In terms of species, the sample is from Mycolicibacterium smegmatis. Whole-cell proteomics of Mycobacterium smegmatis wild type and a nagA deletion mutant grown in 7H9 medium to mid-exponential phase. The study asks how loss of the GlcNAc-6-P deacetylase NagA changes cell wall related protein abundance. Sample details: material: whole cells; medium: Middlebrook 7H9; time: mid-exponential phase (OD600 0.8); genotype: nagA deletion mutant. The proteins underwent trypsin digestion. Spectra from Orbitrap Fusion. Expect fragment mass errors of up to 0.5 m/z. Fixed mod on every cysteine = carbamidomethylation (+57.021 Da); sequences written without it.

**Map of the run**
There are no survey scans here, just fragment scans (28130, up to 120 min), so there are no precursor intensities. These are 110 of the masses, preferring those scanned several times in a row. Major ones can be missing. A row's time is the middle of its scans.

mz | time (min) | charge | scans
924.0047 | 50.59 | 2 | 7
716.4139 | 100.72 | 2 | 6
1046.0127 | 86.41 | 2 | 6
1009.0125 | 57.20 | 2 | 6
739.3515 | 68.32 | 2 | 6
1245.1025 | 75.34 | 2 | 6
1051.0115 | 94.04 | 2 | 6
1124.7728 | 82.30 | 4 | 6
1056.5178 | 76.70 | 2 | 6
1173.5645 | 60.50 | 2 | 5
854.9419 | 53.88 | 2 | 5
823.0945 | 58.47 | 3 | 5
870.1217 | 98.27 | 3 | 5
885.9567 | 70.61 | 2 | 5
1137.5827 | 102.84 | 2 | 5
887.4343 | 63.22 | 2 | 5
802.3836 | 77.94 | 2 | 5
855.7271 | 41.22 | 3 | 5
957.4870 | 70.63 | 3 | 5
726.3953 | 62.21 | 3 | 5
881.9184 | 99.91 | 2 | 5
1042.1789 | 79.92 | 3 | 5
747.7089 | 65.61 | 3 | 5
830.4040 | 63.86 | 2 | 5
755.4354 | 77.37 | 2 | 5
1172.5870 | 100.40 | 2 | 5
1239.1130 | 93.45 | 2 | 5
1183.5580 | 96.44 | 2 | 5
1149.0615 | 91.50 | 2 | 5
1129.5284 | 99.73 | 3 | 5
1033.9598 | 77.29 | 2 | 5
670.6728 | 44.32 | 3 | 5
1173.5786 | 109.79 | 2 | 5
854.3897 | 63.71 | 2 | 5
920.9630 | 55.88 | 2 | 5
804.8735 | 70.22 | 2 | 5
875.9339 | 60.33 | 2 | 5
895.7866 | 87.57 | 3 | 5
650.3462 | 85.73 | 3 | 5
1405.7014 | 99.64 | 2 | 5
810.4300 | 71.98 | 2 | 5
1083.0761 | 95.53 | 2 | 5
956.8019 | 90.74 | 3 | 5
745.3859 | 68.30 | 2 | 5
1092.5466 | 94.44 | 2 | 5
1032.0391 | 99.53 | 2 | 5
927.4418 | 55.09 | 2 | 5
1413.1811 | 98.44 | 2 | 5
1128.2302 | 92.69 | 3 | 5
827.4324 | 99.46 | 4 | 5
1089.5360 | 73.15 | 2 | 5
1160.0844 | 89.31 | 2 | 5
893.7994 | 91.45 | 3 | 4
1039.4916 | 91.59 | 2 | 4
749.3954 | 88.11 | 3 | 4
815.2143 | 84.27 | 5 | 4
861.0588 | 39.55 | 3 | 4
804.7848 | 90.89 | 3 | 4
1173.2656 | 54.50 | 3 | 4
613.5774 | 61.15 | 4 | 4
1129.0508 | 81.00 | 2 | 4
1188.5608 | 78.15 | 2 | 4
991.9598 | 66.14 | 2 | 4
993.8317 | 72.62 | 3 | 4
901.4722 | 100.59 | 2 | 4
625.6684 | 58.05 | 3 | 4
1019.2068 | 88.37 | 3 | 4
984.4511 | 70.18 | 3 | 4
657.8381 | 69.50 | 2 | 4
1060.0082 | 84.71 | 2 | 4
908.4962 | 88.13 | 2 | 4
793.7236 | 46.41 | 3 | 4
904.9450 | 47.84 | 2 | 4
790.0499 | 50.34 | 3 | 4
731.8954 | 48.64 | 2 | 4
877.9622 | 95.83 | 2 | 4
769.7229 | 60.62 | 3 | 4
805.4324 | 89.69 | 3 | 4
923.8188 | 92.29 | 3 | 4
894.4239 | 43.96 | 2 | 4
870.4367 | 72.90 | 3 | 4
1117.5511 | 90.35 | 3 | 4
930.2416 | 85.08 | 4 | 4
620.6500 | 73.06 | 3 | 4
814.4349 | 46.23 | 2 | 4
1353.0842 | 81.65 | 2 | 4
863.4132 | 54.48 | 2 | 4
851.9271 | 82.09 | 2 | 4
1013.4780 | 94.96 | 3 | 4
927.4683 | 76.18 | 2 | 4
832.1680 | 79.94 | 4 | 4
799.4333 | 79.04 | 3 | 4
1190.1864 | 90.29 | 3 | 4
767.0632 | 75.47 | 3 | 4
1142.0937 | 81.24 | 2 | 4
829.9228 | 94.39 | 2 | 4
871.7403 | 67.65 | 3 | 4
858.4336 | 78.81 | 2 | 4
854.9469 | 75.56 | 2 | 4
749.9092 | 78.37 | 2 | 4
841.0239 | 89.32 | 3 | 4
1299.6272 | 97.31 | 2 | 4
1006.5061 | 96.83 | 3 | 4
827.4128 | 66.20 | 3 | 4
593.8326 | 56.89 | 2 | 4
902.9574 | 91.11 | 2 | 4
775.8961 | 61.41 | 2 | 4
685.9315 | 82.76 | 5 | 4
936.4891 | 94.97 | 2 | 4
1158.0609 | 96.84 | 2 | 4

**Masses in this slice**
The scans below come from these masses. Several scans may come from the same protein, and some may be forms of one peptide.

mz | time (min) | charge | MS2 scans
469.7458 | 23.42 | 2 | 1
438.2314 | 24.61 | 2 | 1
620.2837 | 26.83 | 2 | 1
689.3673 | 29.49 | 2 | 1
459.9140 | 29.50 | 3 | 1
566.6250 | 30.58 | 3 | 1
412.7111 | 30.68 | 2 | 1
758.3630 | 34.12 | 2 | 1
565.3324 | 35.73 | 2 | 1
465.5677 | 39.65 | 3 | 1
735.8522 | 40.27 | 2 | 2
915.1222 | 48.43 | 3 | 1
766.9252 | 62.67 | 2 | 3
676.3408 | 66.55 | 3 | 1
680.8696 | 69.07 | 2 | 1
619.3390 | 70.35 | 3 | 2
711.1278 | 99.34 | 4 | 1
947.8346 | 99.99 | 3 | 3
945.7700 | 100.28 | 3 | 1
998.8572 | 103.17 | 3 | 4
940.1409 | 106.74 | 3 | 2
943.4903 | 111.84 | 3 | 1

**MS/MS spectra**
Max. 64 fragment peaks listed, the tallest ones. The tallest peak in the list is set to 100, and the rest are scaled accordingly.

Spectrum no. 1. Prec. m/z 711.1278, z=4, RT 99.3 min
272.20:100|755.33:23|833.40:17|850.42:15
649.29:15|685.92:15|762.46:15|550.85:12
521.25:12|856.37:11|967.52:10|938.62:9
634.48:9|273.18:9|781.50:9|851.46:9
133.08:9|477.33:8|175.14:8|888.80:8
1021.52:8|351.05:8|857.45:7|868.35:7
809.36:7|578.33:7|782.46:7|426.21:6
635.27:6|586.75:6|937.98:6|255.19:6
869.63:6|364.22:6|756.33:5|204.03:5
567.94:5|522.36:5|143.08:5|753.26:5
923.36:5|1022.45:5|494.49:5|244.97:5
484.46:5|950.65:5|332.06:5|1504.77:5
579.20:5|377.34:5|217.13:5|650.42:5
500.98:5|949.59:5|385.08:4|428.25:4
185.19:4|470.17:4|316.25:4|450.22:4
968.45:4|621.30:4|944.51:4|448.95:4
Labelled peaks:
175.14,y1
272.20,y2
755.33,y7
450.22,b5
521.25,b6
634.48,b7
781.50,b8
868.35,b9
762.46,b16++
869.63,b18++
255.19,y2-NH3
850.42,b9-H2O
143.08,a2
967.52,y9 or b10
522.36,b6 isotope
756.33,y7 isotope
851.46,b9-H2O isotope
Top candidate: VAAAHAIFSVVGDDLGVDHIVPSALDPR, very likely
Source protein: Malate dehydrogenase (Oxaloacetate decarboxylating) (MSMEI_4928, I7G6R7)

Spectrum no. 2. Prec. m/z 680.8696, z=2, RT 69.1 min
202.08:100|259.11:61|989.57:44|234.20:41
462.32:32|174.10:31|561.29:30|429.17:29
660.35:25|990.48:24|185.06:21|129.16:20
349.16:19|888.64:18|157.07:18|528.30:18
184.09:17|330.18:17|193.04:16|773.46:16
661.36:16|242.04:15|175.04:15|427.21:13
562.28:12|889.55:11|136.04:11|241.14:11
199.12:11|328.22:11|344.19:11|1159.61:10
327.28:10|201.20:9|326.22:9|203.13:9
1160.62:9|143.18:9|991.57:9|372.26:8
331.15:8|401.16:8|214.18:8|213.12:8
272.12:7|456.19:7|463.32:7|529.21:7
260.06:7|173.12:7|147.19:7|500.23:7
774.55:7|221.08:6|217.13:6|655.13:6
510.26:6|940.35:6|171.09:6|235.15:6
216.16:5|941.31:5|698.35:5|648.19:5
Labelled peaks:
147.19,y1
234.20,y2
349.16,y3
462.32,y4
561.29,y5
660.35,y6
773.46,y7
888.64,y8
989.57,y9
1159.61,y11
202.08,b2
259.11,b3
372.26,b4
129.16,y1-H2O
216.16,y2-H2O
217.13,y2-NH3
184.09,b2-H2O
185.06,b2-NH3
241.14,b3-H2O
242.04,b3-NH3
456.19,b5-NH3
174.10,a2
344.19,a4
463.32,y4 isotope
562.28,y5 isotope
774.55,y7 isotope
889.55,y8 isotope
990.48,y9 isotope
1160.62,y11 isotope
Top candidate: NSGITDIVVLDSK, near certain
Source protein: Malate dehydrogenase (Oxaloacetate decarboxylating) (MSMEI_4928, I7G6R7)

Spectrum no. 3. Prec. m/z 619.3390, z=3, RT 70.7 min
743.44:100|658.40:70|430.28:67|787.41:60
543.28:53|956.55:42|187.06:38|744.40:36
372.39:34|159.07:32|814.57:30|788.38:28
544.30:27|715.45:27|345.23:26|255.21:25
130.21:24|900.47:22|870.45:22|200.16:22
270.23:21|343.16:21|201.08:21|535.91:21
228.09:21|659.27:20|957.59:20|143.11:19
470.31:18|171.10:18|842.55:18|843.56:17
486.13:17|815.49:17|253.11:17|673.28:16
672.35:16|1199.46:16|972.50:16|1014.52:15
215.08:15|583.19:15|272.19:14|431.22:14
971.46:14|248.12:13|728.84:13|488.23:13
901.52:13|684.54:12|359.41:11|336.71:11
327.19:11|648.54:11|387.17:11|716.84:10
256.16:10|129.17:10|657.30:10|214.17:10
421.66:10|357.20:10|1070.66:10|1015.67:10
Labelled peaks:
272.19,y2
343.16,y3
430.28,y4
543.28,y5
658.40,y6
787.41,y7
900.47,y8
1014.52,y9
270.23,b2
672.35,b6
336.71,b6++
743.44,b7
372.39,b7++
842.55,b8
421.66,b8++
956.55,b9
657.30,b12++
255.21,y2-NH3
648.54,b12-H2O++
715.45,a7
431.22,y4 isotope
659.27,y6 isotope
744.40,b7 isotope
788.38,y7 isotope
901.52,y8 isotope
957.59,b9 isotope
1015.67,y9 isotope
Top candidate: LRPTFGAVNLEDISAPR, near certain
Source protein: Malate dehydrogenase (Oxaloacetate decarboxylating) (MSMEI_4928, I7G6R7)

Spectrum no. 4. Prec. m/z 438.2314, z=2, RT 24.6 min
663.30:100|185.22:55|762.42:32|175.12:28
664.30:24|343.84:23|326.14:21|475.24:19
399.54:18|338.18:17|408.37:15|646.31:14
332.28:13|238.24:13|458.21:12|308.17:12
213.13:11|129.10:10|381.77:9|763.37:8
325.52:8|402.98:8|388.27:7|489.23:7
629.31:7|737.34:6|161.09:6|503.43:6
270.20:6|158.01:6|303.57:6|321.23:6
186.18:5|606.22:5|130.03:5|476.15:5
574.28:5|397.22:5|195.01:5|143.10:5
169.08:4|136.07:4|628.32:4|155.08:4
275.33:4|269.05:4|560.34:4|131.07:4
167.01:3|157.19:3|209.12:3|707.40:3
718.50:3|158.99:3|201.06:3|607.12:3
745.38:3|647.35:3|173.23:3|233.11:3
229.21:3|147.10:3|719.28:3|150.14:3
Labelled peaks:
175.12,y1
338.18,y2
475.24,y3
606.22,y4
663.30,y5
332.28,y5++
762.42,y6
381.77,y6++
213.13,b2
270.20,b3
458.21,y3-NH3
646.31,y5-NH3
745.38,y6-NH3
185.22,a2
136.07,immonium Y
476.15,y3 isotope
647.35,y5-NH3 isotope
664.30,y5 isotope
763.37,y6 isotope
Top candidate: IVGMHYR, near certain
Source protein: UPF0336 protein MSMEG_1340 (MSMEG_1340, A0QS40)

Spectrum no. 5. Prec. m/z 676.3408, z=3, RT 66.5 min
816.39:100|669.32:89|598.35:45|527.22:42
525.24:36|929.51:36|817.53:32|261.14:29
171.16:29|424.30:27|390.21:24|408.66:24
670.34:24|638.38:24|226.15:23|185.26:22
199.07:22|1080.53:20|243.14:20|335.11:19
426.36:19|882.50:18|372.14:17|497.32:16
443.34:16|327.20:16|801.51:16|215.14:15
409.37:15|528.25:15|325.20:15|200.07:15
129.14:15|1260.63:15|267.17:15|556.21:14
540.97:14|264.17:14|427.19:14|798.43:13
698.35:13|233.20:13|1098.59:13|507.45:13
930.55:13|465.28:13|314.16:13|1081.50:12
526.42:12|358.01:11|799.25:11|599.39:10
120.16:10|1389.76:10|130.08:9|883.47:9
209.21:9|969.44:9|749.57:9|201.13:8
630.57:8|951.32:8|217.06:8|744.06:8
Labelled peaks:
261.14,y3
390.21,y4
527.22,y5
264.17,y5++
598.35,y6
669.32,y7
816.39,y8
408.66,y8++
929.51,y9
465.28,y9++
1260.63,y12
1389.76,y13
801.51,y15++
199.07,b2
327.20,b3
426.36,b4
525.24,b5
638.38,b6
882.50,b8
969.44,b9
1098.59,b10
129.14,y1-H2O
243.14,y3-H2O
372.14,y4-H2O
798.43,y8-H2O
1080.53,b10-H2O
540.97,b10-H2O++
171.16,a2
497.32,a5
120.16,immonium F
526.42,b5 isotope
528.25,y5 isotope
599.39,y6 isotope
670.34,y7 isotope
817.53,y8 isotope
883.47,b8 isotope
930.55,y9 isotope
1081.50,b10-H2O isotope
Top candidate: TPQVVIEDSEIFAAHEGGK, near certain
Source protein: Malate dehydrogenase (Oxaloacetate decarboxylating) (MSMEI_4928, I7G6R7)

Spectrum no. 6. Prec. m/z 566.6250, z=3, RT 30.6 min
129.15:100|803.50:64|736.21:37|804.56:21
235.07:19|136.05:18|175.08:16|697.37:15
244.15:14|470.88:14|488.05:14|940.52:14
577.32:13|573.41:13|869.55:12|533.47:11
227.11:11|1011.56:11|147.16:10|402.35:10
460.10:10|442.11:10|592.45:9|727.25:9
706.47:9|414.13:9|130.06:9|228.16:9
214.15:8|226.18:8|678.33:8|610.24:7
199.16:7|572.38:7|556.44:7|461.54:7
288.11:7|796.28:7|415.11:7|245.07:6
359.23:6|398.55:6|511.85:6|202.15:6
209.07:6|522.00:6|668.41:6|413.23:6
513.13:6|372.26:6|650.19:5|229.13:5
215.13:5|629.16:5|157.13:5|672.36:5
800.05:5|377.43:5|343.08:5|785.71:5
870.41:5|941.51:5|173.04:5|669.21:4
Labelled peaks:
175.08,y1
359.23,y3
577.32,y5
706.47,y6
803.50,y7
402.35,y7++
940.52,y8
470.88,y8++
1011.56,y9
592.45,y11++
678.33,y13++
736.21,y14++
800.05,y15++
343.08,b3
157.13,y1-H2O
413.23,y4-NH3
372.26,a4
804.56,y7 isotope
941.51,y8 isotope
Top candidate: VKDGDATAHPEFAIAR, near certain
Source protein: CMP/dCMP deaminase, zinc-binding protein (MSMEI_3493, I7G9Z0)

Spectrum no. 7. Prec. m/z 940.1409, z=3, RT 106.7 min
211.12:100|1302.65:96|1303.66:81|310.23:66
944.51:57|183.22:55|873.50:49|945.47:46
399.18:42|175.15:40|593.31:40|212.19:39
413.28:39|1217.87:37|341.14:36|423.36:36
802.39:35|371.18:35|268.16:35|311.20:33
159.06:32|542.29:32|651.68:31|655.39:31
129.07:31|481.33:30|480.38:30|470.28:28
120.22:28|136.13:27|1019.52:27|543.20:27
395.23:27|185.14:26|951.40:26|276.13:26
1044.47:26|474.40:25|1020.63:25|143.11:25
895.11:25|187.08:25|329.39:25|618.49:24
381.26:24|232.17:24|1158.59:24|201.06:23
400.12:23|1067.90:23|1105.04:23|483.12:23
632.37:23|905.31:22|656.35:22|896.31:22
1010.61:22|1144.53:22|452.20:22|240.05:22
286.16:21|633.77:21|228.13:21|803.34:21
Labelled peaks:
175.15,y1
276.13,y2
413.28,y3
542.29,y4
655.39,y5
802.39,y6
873.50,y7
944.51,y8
1158.59,y10
1302.65,y12
1019.52,y19++
286.16,b3
399.18,b4
1010.61,b11
395.23,y3-H2O
268.16,b3-H2O
381.26,b4-H2O
480.38,b5-H2O
470.28,a5
905.31,y16++ or y26-H2O+++
120.22,immonium F
803.34,y6 isotope
1303.66,y12 isotope
Top candidate: STPLVLGIGDGEMFVGSDVAAFIEHTR, near certain
Source protein: Glutamine--fructose-6-phosphate aminotransferase [isomerizing] (glmS, O68956)

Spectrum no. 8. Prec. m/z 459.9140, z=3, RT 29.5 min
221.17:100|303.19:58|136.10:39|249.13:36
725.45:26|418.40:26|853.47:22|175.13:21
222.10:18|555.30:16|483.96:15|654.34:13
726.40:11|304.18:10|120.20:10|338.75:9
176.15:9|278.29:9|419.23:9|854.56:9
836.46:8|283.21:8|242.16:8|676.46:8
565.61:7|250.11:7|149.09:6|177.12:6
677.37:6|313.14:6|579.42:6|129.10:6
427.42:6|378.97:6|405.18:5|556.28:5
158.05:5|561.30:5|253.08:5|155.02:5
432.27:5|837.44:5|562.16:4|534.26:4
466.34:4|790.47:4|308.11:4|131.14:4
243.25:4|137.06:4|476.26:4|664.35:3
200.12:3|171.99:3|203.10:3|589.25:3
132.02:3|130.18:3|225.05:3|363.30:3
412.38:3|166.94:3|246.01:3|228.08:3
Labelled peaks:
175.13,y1
303.19,y2
555.30,y4
278.29,y4++
654.34,y5
725.45,y6
853.47,y7
427.42,y7++
483.96,y8++
249.13,b2
836.46,y7-NH3
221.17,a2
418.40,y7-H2O++ or y3
120.20,immonium F
136.10,immonium Y
726.40,y6 isotope
837.44,y7-NH3 isotope
854.56,y7 isotope
Top candidate: TFYLQAVHDKR, near certain
Source protein: DUF3090 domain-containing protein (MSMEI_4094, I7G4K0)

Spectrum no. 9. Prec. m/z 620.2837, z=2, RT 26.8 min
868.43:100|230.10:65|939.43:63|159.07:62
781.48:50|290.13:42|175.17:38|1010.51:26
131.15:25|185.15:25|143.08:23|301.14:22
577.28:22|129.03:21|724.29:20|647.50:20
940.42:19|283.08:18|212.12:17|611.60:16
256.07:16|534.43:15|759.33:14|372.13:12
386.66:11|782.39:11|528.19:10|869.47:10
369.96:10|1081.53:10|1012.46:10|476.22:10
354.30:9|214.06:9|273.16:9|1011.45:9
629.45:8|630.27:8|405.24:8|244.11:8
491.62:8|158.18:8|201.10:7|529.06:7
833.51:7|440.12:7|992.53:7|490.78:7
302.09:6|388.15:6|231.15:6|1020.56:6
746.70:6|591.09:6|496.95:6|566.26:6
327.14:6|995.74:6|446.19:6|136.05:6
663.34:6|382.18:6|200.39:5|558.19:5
Labelled peaks:
175.17,y1
290.13,y2
405.24,y3
476.22,y4
577.28,y5
724.29,y6
781.48,y7
868.43,y8
939.43,y9
1010.51,y10
1081.53,y11
159.07,b2
230.10,b3
301.14,b4
372.13,b5
663.34,b8
158.18,y1-NH3
388.15,y3-NH3
382.18,y7-H2O++
992.53,y10-H2O
212.12,b3-H2O
283.08,b4-H2O
131.15,a2
273.16,a4 or y2-NH3
611.60,p-H2O++
782.39,y7 isotope
869.47,y8 isotope
940.42,y9 isotope
1011.45,y10 isotope
Top candidate: SAAAASGFTADDR, near certain
Source protein: TIGR03089 family protein (MSMEG_1823, A0QTF6)

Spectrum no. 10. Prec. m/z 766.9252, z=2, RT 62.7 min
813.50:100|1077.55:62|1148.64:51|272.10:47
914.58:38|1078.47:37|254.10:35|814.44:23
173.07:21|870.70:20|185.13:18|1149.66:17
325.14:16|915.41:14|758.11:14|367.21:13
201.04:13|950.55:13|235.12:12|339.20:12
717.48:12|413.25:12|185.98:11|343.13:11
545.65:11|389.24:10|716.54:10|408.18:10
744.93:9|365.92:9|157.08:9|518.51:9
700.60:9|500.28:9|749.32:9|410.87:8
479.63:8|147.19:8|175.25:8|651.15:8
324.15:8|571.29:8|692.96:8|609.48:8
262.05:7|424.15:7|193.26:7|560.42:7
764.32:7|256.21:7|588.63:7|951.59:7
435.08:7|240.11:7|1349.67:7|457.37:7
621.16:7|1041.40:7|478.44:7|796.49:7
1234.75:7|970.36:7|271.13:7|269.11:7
Labelled peaks:
175.25,y1
262.05,y2
560.42,y5
716.54,y7
813.50,y8
914.58,y9
1077.55,y10
1148.64,y11
185.13,b2
272.10,b3
343.13,y3-H2O
796.49,y8-NH3
254.10,b3-H2O
367.21,b4-H2O
157.08,y1-H2O or a2
758.11,p-H2O++
814.44,y8 isotope
915.41,y9 isotope
1078.47,y10 isotope
1149.66,y11 isotope
Top candidate: ALSIAYTPGVAQVSR, near certain
Source protein: Malate dehydrogenase (Oxaloacetate decarboxylating) (MSMEI_4928, I7G6R7)

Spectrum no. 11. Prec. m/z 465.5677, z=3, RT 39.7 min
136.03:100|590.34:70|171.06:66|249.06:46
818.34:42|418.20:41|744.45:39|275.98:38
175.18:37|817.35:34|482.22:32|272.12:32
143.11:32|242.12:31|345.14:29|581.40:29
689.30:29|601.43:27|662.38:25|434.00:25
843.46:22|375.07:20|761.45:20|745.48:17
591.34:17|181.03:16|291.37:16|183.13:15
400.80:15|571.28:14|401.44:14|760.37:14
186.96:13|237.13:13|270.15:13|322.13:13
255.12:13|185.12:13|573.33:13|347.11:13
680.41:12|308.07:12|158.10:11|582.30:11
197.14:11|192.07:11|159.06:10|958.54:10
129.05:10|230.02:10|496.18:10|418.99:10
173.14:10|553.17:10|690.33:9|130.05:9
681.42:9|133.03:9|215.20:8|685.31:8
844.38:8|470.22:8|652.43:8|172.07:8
Labelled peaks:
175.18,y1
345.14,y3
173.14,y3++
482.22,y4
581.40,y5
291.37,y5++
744.45,y6
843.46,y7
958.54,y8
158.10,y1-NH3
249.06,a2 or y6+++
136.03,immonium Y
582.30,y5 isotope
745.48,y6 isotope
844.38,y7 isotope
Top candidate: LYCDVYVHAVR, near certain
Source protein: UPF0336 protein MSMEG_1340 (MSMEG_1340, A0QS40)

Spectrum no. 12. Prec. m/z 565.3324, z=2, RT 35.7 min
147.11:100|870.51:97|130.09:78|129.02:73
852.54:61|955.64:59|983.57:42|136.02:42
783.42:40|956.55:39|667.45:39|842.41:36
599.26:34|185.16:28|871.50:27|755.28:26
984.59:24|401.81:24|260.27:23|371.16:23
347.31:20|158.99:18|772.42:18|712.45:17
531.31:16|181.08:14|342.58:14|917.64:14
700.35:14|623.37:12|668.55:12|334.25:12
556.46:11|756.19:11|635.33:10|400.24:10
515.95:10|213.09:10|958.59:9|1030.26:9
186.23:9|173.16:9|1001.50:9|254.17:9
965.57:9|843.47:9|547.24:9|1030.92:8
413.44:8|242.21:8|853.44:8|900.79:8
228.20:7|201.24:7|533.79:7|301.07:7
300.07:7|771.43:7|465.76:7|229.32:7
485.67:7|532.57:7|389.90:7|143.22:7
Labelled peaks:
147.11,y1
260.27,y2
347.31,y3
531.31,y5
401.81,y7++
917.64,y8
515.95,y9++
213.09,b2
599.26,b5
712.45,b6
783.42,b7
870.51,b8
983.57,b9
129.02,y1-H2O
130.09,y1-NH3
242.21,y2-H2O
400.24,y4-H2O
852.54,b8-H2O
965.57,b9-H2O
185.16,a2
556.46,p-H2O++
871.50,b8 isotope
984.59,b9 isotope
Top candidate: VLDRDLASLK, near certain
Source protein: Malate dehydrogenase (Oxaloacetate decarboxylating) (MSMEI_4928, I7G6R7)

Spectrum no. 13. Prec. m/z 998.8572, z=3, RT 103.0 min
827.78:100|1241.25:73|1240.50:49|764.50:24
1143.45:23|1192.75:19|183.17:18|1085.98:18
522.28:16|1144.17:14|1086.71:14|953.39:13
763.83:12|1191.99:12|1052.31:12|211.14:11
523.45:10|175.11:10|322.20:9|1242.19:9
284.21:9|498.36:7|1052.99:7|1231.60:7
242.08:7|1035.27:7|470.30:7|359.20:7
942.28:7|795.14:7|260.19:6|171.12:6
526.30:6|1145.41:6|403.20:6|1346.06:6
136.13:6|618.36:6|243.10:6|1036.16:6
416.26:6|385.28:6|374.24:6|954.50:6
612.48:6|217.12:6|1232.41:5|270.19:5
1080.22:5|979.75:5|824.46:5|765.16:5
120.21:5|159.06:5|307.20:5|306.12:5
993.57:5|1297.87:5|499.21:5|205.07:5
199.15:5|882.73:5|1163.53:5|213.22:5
Labelled peaks:
175.11,y1
322.20,y2
522.28,y4
763.83,y13++
942.28,y16++
1035.27,y18++
1085.98,y19++
1143.45,y20++
1191.99,y21++
1240.50,y22++
205.07,b2
306.12,b3
403.20,b4
385.28,b4-H2O
498.36,b5-H2O
Top candidate: FGTPIPPDTGEIQDLRPLITPVDAEFR, near certain
Source protein: DUF3090 domain-containing protein (MSMEI_4094, I7G4K0)

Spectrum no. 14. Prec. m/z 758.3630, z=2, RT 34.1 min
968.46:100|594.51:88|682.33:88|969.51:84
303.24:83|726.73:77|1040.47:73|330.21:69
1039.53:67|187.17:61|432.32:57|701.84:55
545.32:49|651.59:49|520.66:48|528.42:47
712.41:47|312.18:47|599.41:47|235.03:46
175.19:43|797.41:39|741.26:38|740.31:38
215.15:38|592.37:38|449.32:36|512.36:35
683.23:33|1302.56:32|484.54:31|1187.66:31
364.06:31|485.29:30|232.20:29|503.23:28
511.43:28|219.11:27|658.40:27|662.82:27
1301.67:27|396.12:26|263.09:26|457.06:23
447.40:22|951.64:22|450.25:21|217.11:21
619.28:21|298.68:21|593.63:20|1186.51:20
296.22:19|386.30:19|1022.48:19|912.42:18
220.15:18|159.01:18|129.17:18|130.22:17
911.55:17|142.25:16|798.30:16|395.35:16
Labelled peaks:
175.19,y1
232.20,y2
303.24,y3
432.32,y4
545.32,y5
682.33,y6
797.41,y7
911.55,y8
968.46,y9
1039.53,y10
1186.51,y11
1301.67,y12
651.59,y12++
701.84,y13++
215.15,b2
330.21,b3
447.40,y8-H2O++
1022.48,y10-NH3
511.43,y10-H2O++
312.18,b3-H2O
187.17,a2
683.23,y6 isotope
798.30,y7 isotope
Top candidate: ITDFAGNDHLEAGR, near certain
Source protein: Glutamine--fructose-6-phosphate aminotransferase [isomerizing] (glmS, O68956)

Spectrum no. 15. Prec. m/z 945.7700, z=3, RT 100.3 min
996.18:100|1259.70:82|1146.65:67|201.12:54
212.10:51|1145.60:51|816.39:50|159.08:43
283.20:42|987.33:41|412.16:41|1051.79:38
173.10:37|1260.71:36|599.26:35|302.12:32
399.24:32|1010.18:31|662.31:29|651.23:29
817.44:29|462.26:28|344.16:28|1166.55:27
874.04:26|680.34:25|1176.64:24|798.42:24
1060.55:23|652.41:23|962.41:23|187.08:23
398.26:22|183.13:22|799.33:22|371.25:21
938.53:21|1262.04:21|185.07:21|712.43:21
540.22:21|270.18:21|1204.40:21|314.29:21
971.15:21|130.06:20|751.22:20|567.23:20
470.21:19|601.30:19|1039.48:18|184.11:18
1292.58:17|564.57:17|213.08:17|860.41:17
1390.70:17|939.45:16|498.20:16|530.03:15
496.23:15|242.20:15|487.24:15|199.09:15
Labelled peaks:
938.53,y8
1039.48,y9
1176.64,y10
1390.70,y12
874.04,y16++
996.18,y18++
1060.55,y19++
1146.65,y21++
1204.40,y22++
1262.04,y23++
201.12,b2
314.29,b3
601.30,b6
662.31,y5-NH3
183.13,b2-H2O
173.10,a2
939.45,y8 isotope
Top candidate: EALDDGDEPFGSVLVDHTGTTLFEDR, near certain
Source protein: CMP/dCMP deaminase, zinc-binding protein (MSMEI_3493, I7G9Z0)

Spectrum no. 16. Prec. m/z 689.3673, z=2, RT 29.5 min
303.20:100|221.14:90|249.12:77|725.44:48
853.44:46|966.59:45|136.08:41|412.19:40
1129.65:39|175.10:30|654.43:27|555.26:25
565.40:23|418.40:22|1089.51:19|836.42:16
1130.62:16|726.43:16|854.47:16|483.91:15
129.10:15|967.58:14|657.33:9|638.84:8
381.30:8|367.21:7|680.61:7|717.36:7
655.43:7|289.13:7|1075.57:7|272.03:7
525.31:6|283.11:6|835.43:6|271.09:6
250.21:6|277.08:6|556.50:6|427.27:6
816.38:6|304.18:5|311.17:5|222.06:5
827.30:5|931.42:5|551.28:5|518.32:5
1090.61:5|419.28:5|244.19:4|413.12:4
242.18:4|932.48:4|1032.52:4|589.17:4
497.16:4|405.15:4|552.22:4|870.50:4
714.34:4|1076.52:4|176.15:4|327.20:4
Same neutral mass as scan 8, at another charge and at about the same time. Shared peaks include that scan's y1, y2, y4, y5, y6, y7, y7++ and y8++.
Labelled peaks:
175.10,y1
303.20,y2
555.26,y4
654.43,y5
725.44,y6
853.44,y7
427.27,y7++
966.59,y8
483.91,y8++
1129.65,y9
565.40,y9++
638.84,y10++
249.12,b2
412.19,b3
525.31,b4
1075.57,b9
835.43,y7-H2O
836.42,y7-NH3
221.14,a2
418.40,y7-H2O++ or y3
136.08,immonium Y
413.12,b3 isotope
655.43,y5 isotope
726.43,y6 isotope
854.47,y7 isotope
967.58,y8 isotope
1076.52,b9 isotope
1130.62,y9 isotope
Top candidate: TFYLQAVHDKR, near certain
Source protein: DUF3090 domain-containing protein (MSMEI_4094, I7G4K0)

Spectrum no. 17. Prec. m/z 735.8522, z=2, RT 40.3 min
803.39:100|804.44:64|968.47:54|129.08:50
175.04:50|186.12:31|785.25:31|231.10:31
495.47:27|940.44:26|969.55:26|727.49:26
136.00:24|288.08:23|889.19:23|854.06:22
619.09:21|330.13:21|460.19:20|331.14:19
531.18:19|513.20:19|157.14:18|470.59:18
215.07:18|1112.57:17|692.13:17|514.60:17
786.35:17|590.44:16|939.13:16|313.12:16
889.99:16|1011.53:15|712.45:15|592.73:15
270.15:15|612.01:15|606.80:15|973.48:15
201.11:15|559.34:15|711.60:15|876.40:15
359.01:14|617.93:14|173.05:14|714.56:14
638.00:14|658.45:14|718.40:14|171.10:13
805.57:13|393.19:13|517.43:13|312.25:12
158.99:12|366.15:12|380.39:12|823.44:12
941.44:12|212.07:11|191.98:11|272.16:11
Against scan 6, the neutral mass is about 227.16 Da lighter. The peaks in common include that scan's y1, y7, y8 and y9.
Labelled peaks:
175.04,y1
803.39,y7
940.44,y8
1011.53,y9
1112.57,y10
173.05,b2
288.08,b3
359.01,b4
460.19,b5
531.18,b6
157.14,y1-H2O
559.34,y5-H2O
513.20,b6-H2O
876.40,b9-H2O
804.44,y7 isotope
941.44,y8 isotope
Top candidate: DGDATAHPEFAIAR, near certain
Source protein: CMP/dCMP deaminase, zinc-binding protein (MSMEI_3493, I7G9Z0)

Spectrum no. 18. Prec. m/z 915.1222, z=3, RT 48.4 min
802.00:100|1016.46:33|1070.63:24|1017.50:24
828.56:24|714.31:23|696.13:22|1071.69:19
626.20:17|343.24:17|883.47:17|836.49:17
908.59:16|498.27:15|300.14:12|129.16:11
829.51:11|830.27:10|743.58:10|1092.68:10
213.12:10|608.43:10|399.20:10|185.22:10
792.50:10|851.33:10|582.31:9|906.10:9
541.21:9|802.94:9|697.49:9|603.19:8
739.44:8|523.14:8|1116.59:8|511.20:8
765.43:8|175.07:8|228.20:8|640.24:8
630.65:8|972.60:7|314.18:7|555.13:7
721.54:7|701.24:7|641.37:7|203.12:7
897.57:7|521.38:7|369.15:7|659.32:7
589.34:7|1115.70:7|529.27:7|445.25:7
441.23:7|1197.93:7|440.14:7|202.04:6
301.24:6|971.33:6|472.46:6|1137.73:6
Labelled peaks:
343.24,y3
472.46,y4
529.27,y5
828.56,y8
1016.46,y10
1115.70,y11
203.12,b2
445.25,b4
1070.63,b10
129.16,y1-H2O
228.20,y2-H2O
714.31,y7-NH3
897.57,y9-H2O
185.22,b2-H2O
314.18,b3-H2O
883.47,b8-NH3
906.10,b18-H2O++
175.07,a2
829.51,y8 isotope
1017.50,y10 isotope
1071.69,b10 isotope
Top candidate: TTELKPDDAVPDSSATVTSPTTGEPVK, near certain
Source protein: Ribose/xylose/arabinose/galactoside ABC-type transport systems, permease components (MSMEG_3601, A0QYB6)

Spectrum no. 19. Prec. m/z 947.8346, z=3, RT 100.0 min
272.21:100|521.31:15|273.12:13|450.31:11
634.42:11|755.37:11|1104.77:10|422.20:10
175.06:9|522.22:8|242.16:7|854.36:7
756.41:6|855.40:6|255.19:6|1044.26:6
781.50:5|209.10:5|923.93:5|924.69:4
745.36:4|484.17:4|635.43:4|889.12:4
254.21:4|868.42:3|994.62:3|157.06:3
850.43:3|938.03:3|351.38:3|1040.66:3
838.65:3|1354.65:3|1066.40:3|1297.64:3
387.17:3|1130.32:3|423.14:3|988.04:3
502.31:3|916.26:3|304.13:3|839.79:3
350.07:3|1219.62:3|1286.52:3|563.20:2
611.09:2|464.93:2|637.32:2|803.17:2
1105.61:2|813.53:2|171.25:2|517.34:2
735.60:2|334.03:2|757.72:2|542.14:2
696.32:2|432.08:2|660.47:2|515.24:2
Same neutral mass as scan 1, at another charge. Recurring here: scan 1's b5, b6, b7, b8, b9, y1, y2 and y7.
Labelled peaks:
175.06,y1
272.21,y2
387.17,y3
755.37,y7
1219.62,y11
171.25,b2
242.16,b3
450.31,b5
521.31,b6
634.42,b7
781.50,b8
868.42,b9
994.62,b20++
1044.26,b21++
254.21,y2-H2O
255.19,y2-NH3
422.20,a5
1104.77,y21++ or y10
635.43,b7 isotope
756.41,y7 isotope
Top candidate: VAAAHAIFSVVGDDLGVDHIVPSALDPR, near certain
Source protein: Malate dehydrogenase (Oxaloacetate decarboxylating) (MSMEI_4928, I7G6R7)

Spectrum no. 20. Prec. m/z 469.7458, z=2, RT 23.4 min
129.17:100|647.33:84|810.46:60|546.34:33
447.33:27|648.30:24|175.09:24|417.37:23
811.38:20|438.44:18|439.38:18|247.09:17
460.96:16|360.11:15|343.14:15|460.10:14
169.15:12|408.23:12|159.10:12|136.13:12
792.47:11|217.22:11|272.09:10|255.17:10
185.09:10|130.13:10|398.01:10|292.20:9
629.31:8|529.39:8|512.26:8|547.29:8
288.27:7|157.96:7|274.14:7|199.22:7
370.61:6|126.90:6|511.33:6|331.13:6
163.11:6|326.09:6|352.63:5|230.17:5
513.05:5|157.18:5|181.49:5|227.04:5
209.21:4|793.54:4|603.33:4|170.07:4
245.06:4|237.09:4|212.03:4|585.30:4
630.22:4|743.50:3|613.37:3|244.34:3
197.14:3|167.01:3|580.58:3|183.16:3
Labelled peaks:
175.09,y1
360.11,y3
546.34,y4
647.33,y5
810.46,y6
292.20,b2
157.18,y1-H2O
272.09,y2-NH3
343.14,y3-NH3
629.31,y5-H2O
792.47,y6-H2O
274.14,b2-H2O
460.96,p-H2O++
136.13,immonium Y
159.10,immonium W
547.29,y4 isotope
648.30,y5 isotope
793.54,y6-H2O isotope
811.38,y6 isotope
Top candidate: KYTWANR, near certain
Source protein: Malate dehydrogenase (Oxaloacetate decarboxylating) (MSMEI_4928, I7G6R7)

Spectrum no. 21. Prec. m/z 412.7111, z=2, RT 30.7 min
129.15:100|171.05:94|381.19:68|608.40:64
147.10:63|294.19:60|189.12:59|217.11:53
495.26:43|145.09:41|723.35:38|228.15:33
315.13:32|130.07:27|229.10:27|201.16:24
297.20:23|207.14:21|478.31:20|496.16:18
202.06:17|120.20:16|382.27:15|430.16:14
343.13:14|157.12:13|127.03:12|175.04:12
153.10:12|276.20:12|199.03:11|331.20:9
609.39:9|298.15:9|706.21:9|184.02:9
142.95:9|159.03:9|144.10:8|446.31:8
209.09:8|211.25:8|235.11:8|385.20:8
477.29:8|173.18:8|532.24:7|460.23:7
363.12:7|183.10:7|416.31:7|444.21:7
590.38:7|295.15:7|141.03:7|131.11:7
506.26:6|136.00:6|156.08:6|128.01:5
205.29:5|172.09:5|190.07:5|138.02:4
Labelled peaks:
147.10,y1
294.19,y2
381.19,y3
495.26,y4
608.40,y5
723.35,y6
217.11,b2
444.21,b4
129.15,y1-H2O
276.20,y2-H2O
363.12,y3-H2O
477.29,y4-H2O
590.38,y5-H2O
199.03,b2-H2O
189.12,a2
416.31,a4
120.20,immonium F
382.27,y3 isotope
496.16,y4 isotope
609.39,y5 isotope
Top candidate: TDLNSFK, near certain
Source protein: Malate dehydrogenase (Oxaloacetate decarboxylating) (MSMEI_4928, I7G6R7)

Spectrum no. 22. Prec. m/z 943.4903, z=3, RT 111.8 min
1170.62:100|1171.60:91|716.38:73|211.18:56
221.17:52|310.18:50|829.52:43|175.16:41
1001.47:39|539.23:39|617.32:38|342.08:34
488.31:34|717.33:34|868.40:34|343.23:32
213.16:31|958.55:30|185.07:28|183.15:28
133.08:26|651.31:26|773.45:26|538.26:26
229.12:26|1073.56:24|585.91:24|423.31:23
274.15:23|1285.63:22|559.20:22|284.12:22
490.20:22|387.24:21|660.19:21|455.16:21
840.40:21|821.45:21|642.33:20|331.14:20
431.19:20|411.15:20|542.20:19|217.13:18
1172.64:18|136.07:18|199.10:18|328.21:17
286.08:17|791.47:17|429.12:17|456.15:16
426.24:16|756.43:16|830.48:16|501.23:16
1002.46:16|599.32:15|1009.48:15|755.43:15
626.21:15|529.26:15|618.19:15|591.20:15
Labelled peaks:
175.16,y1
274.15,y2
387.24,y3
488.31,y4
617.32,y5
716.38,y6
829.52,y7
958.55,y8
1073.56,y9
1170.62,y10
585.91,y10++
1285.63,y11
591.20,b6
791.47,b8
1001.47,b10
599.32,y5-H2O
773.45,b8-H2O
221.17,a2
618.19,y5 isotope
717.33,y6 isotope
830.48,y7 isotope
1002.46,b10 isotope
1171.60,y10 isotope
Top candidate: TFGGLDSIPLVLDTNDPDEIVETLVR, near certain
Source protein: Malate dehydrogenase (Oxaloacetate decarboxylating) (MSMEI_4928, I7G6R7)

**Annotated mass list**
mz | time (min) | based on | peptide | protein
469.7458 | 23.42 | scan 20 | KYTWANR | Malate dehydrogenase (Oxaloacetate decarboxylating) (I7G6R7)
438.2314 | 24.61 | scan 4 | IVGMHYR | UPF0336 protein MSMEG_1340 (A0QS40)
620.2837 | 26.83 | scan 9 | SAAAASGFTADDR | TIGR03089 family protein (A0QTF6)
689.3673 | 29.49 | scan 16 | TFYLQAVHDKR | DUF3090 domain-containing protein (I7G4K0)
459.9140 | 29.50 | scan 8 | TFYLQAVHDKR | DUF3090 domain-containing protein (I7G4K0)
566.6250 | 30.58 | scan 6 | VKDGDATAHPEFAIAR | CMP/dCMP deaminase, zinc-binding protein (I7G9Z0)
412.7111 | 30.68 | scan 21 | TDLNSFK | Malate dehydrogenase (Oxaloacetate decarboxylating) (I7G6R7)
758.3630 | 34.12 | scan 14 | ITDFAGNDHLEAGR | glmS
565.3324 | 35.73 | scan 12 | VLDRDLASLK | Malate dehydrogenase (Oxaloacetate decarboxylating) (I7G6R7)
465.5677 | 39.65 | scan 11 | LYCDVYVHAVR | UPF0336 protein MSMEG_1340 (A0QS40)
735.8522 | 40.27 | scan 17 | DGDATAHPEFAIAR | CMP/dCMP deaminase, zinc-binding protein (I7G9Z0)
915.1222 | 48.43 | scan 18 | TTELKPDDAVPDSSATVTSPTTGEPVK | Ribose/xylose/arabinose/galactoside ABC-type transport systems, permease components (A0QYB6)
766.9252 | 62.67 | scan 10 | ALSIAYTPGVAQVSR | Malate dehydrogenase (Oxaloacetate decarboxylating) (I7G6R7)
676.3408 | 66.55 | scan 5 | TPQVVIEDSEIFAAHEGGK | Malate dehydrogenase (Oxaloacetate decarboxylating) (I7G6R7)
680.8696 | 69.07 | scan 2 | NSGITDIVVLDSK | Malate dehydrogenase (Oxaloacetate decarboxylating) (I7G6R7)
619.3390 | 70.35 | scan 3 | LRPTFGAVNLEDISAPR | Malate dehydrogenase (Oxaloacetate decarboxylating) (I7G6R7)
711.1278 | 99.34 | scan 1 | VAAAHAIFSVVGDDLGVDHIVPSALDPR | Malate dehydrogenase (Oxaloacetate decarboxylating) (I7G6R7)
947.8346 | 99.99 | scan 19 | VAAAHAIFSVVGDDLGVDHIVPSALDPR | Malate dehydrogenase (Oxaloacetate decarboxylating) (I7G6R7)
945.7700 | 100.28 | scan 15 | EALDDGDEPFGSVLVDHTGTTLFEDR | CMP/dCMP deaminase, zinc-binding protein (I7G9Z0)
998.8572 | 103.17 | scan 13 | FGTPIPPDTGEIQDLRPLITPVDAEFR | DUF3090 domain-containing protein (I7G4K0)
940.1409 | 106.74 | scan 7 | STPLVLGIGDGEMFVGSDVAAFIEHTR | glmS
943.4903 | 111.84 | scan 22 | TFGGLDSIPLVLDTNDPDEIVETLVR | Malate dehydrogenase (Oxaloacetate decarboxylating) (I7G6R7)

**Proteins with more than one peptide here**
- Scans 1, 2, 3, 5, 10, 12, 19, 20, 21 and 22: 9 peptides of Malate dehydrogenase (Oxaloacetate decarboxylating) (MSMEI_4928, I7G6R7). These scans cover residues 7-25, 39-53, 64-70, 105-147, 185-194, 213-225, 233-239 and 347-374 of its 389 residues.
- Scans 4 and 11: 2 peptides of UPF0336 protein MSMEG_1340 (MSMEG_1340, A0QS40). These scans cover residues 7-13 and 103-113 of its 158 residues.
- Scans 6, 15 and 17: 3 peptides of CMP/dCMP deaminase, zinc-binding protein (MSMEI_3493, I7G9Z0). These scans cover residues 20-45 and 48-63 of its 159 residues.
- Scans 7 and 14: 2 peptides of Glutamine--fructose-6-phosphate aminotransferase [isomerizing] (glmS, O68956). These scans cover residues 187-213 and 233-246 of its 628 residues.
- Scans 8, 13 and 16: 2 peptides of DUF3090 domain-containing protein (MSMEI_4094, I7G4K0). These scans cover residues 26-36 and 65-91 of its 195 residues.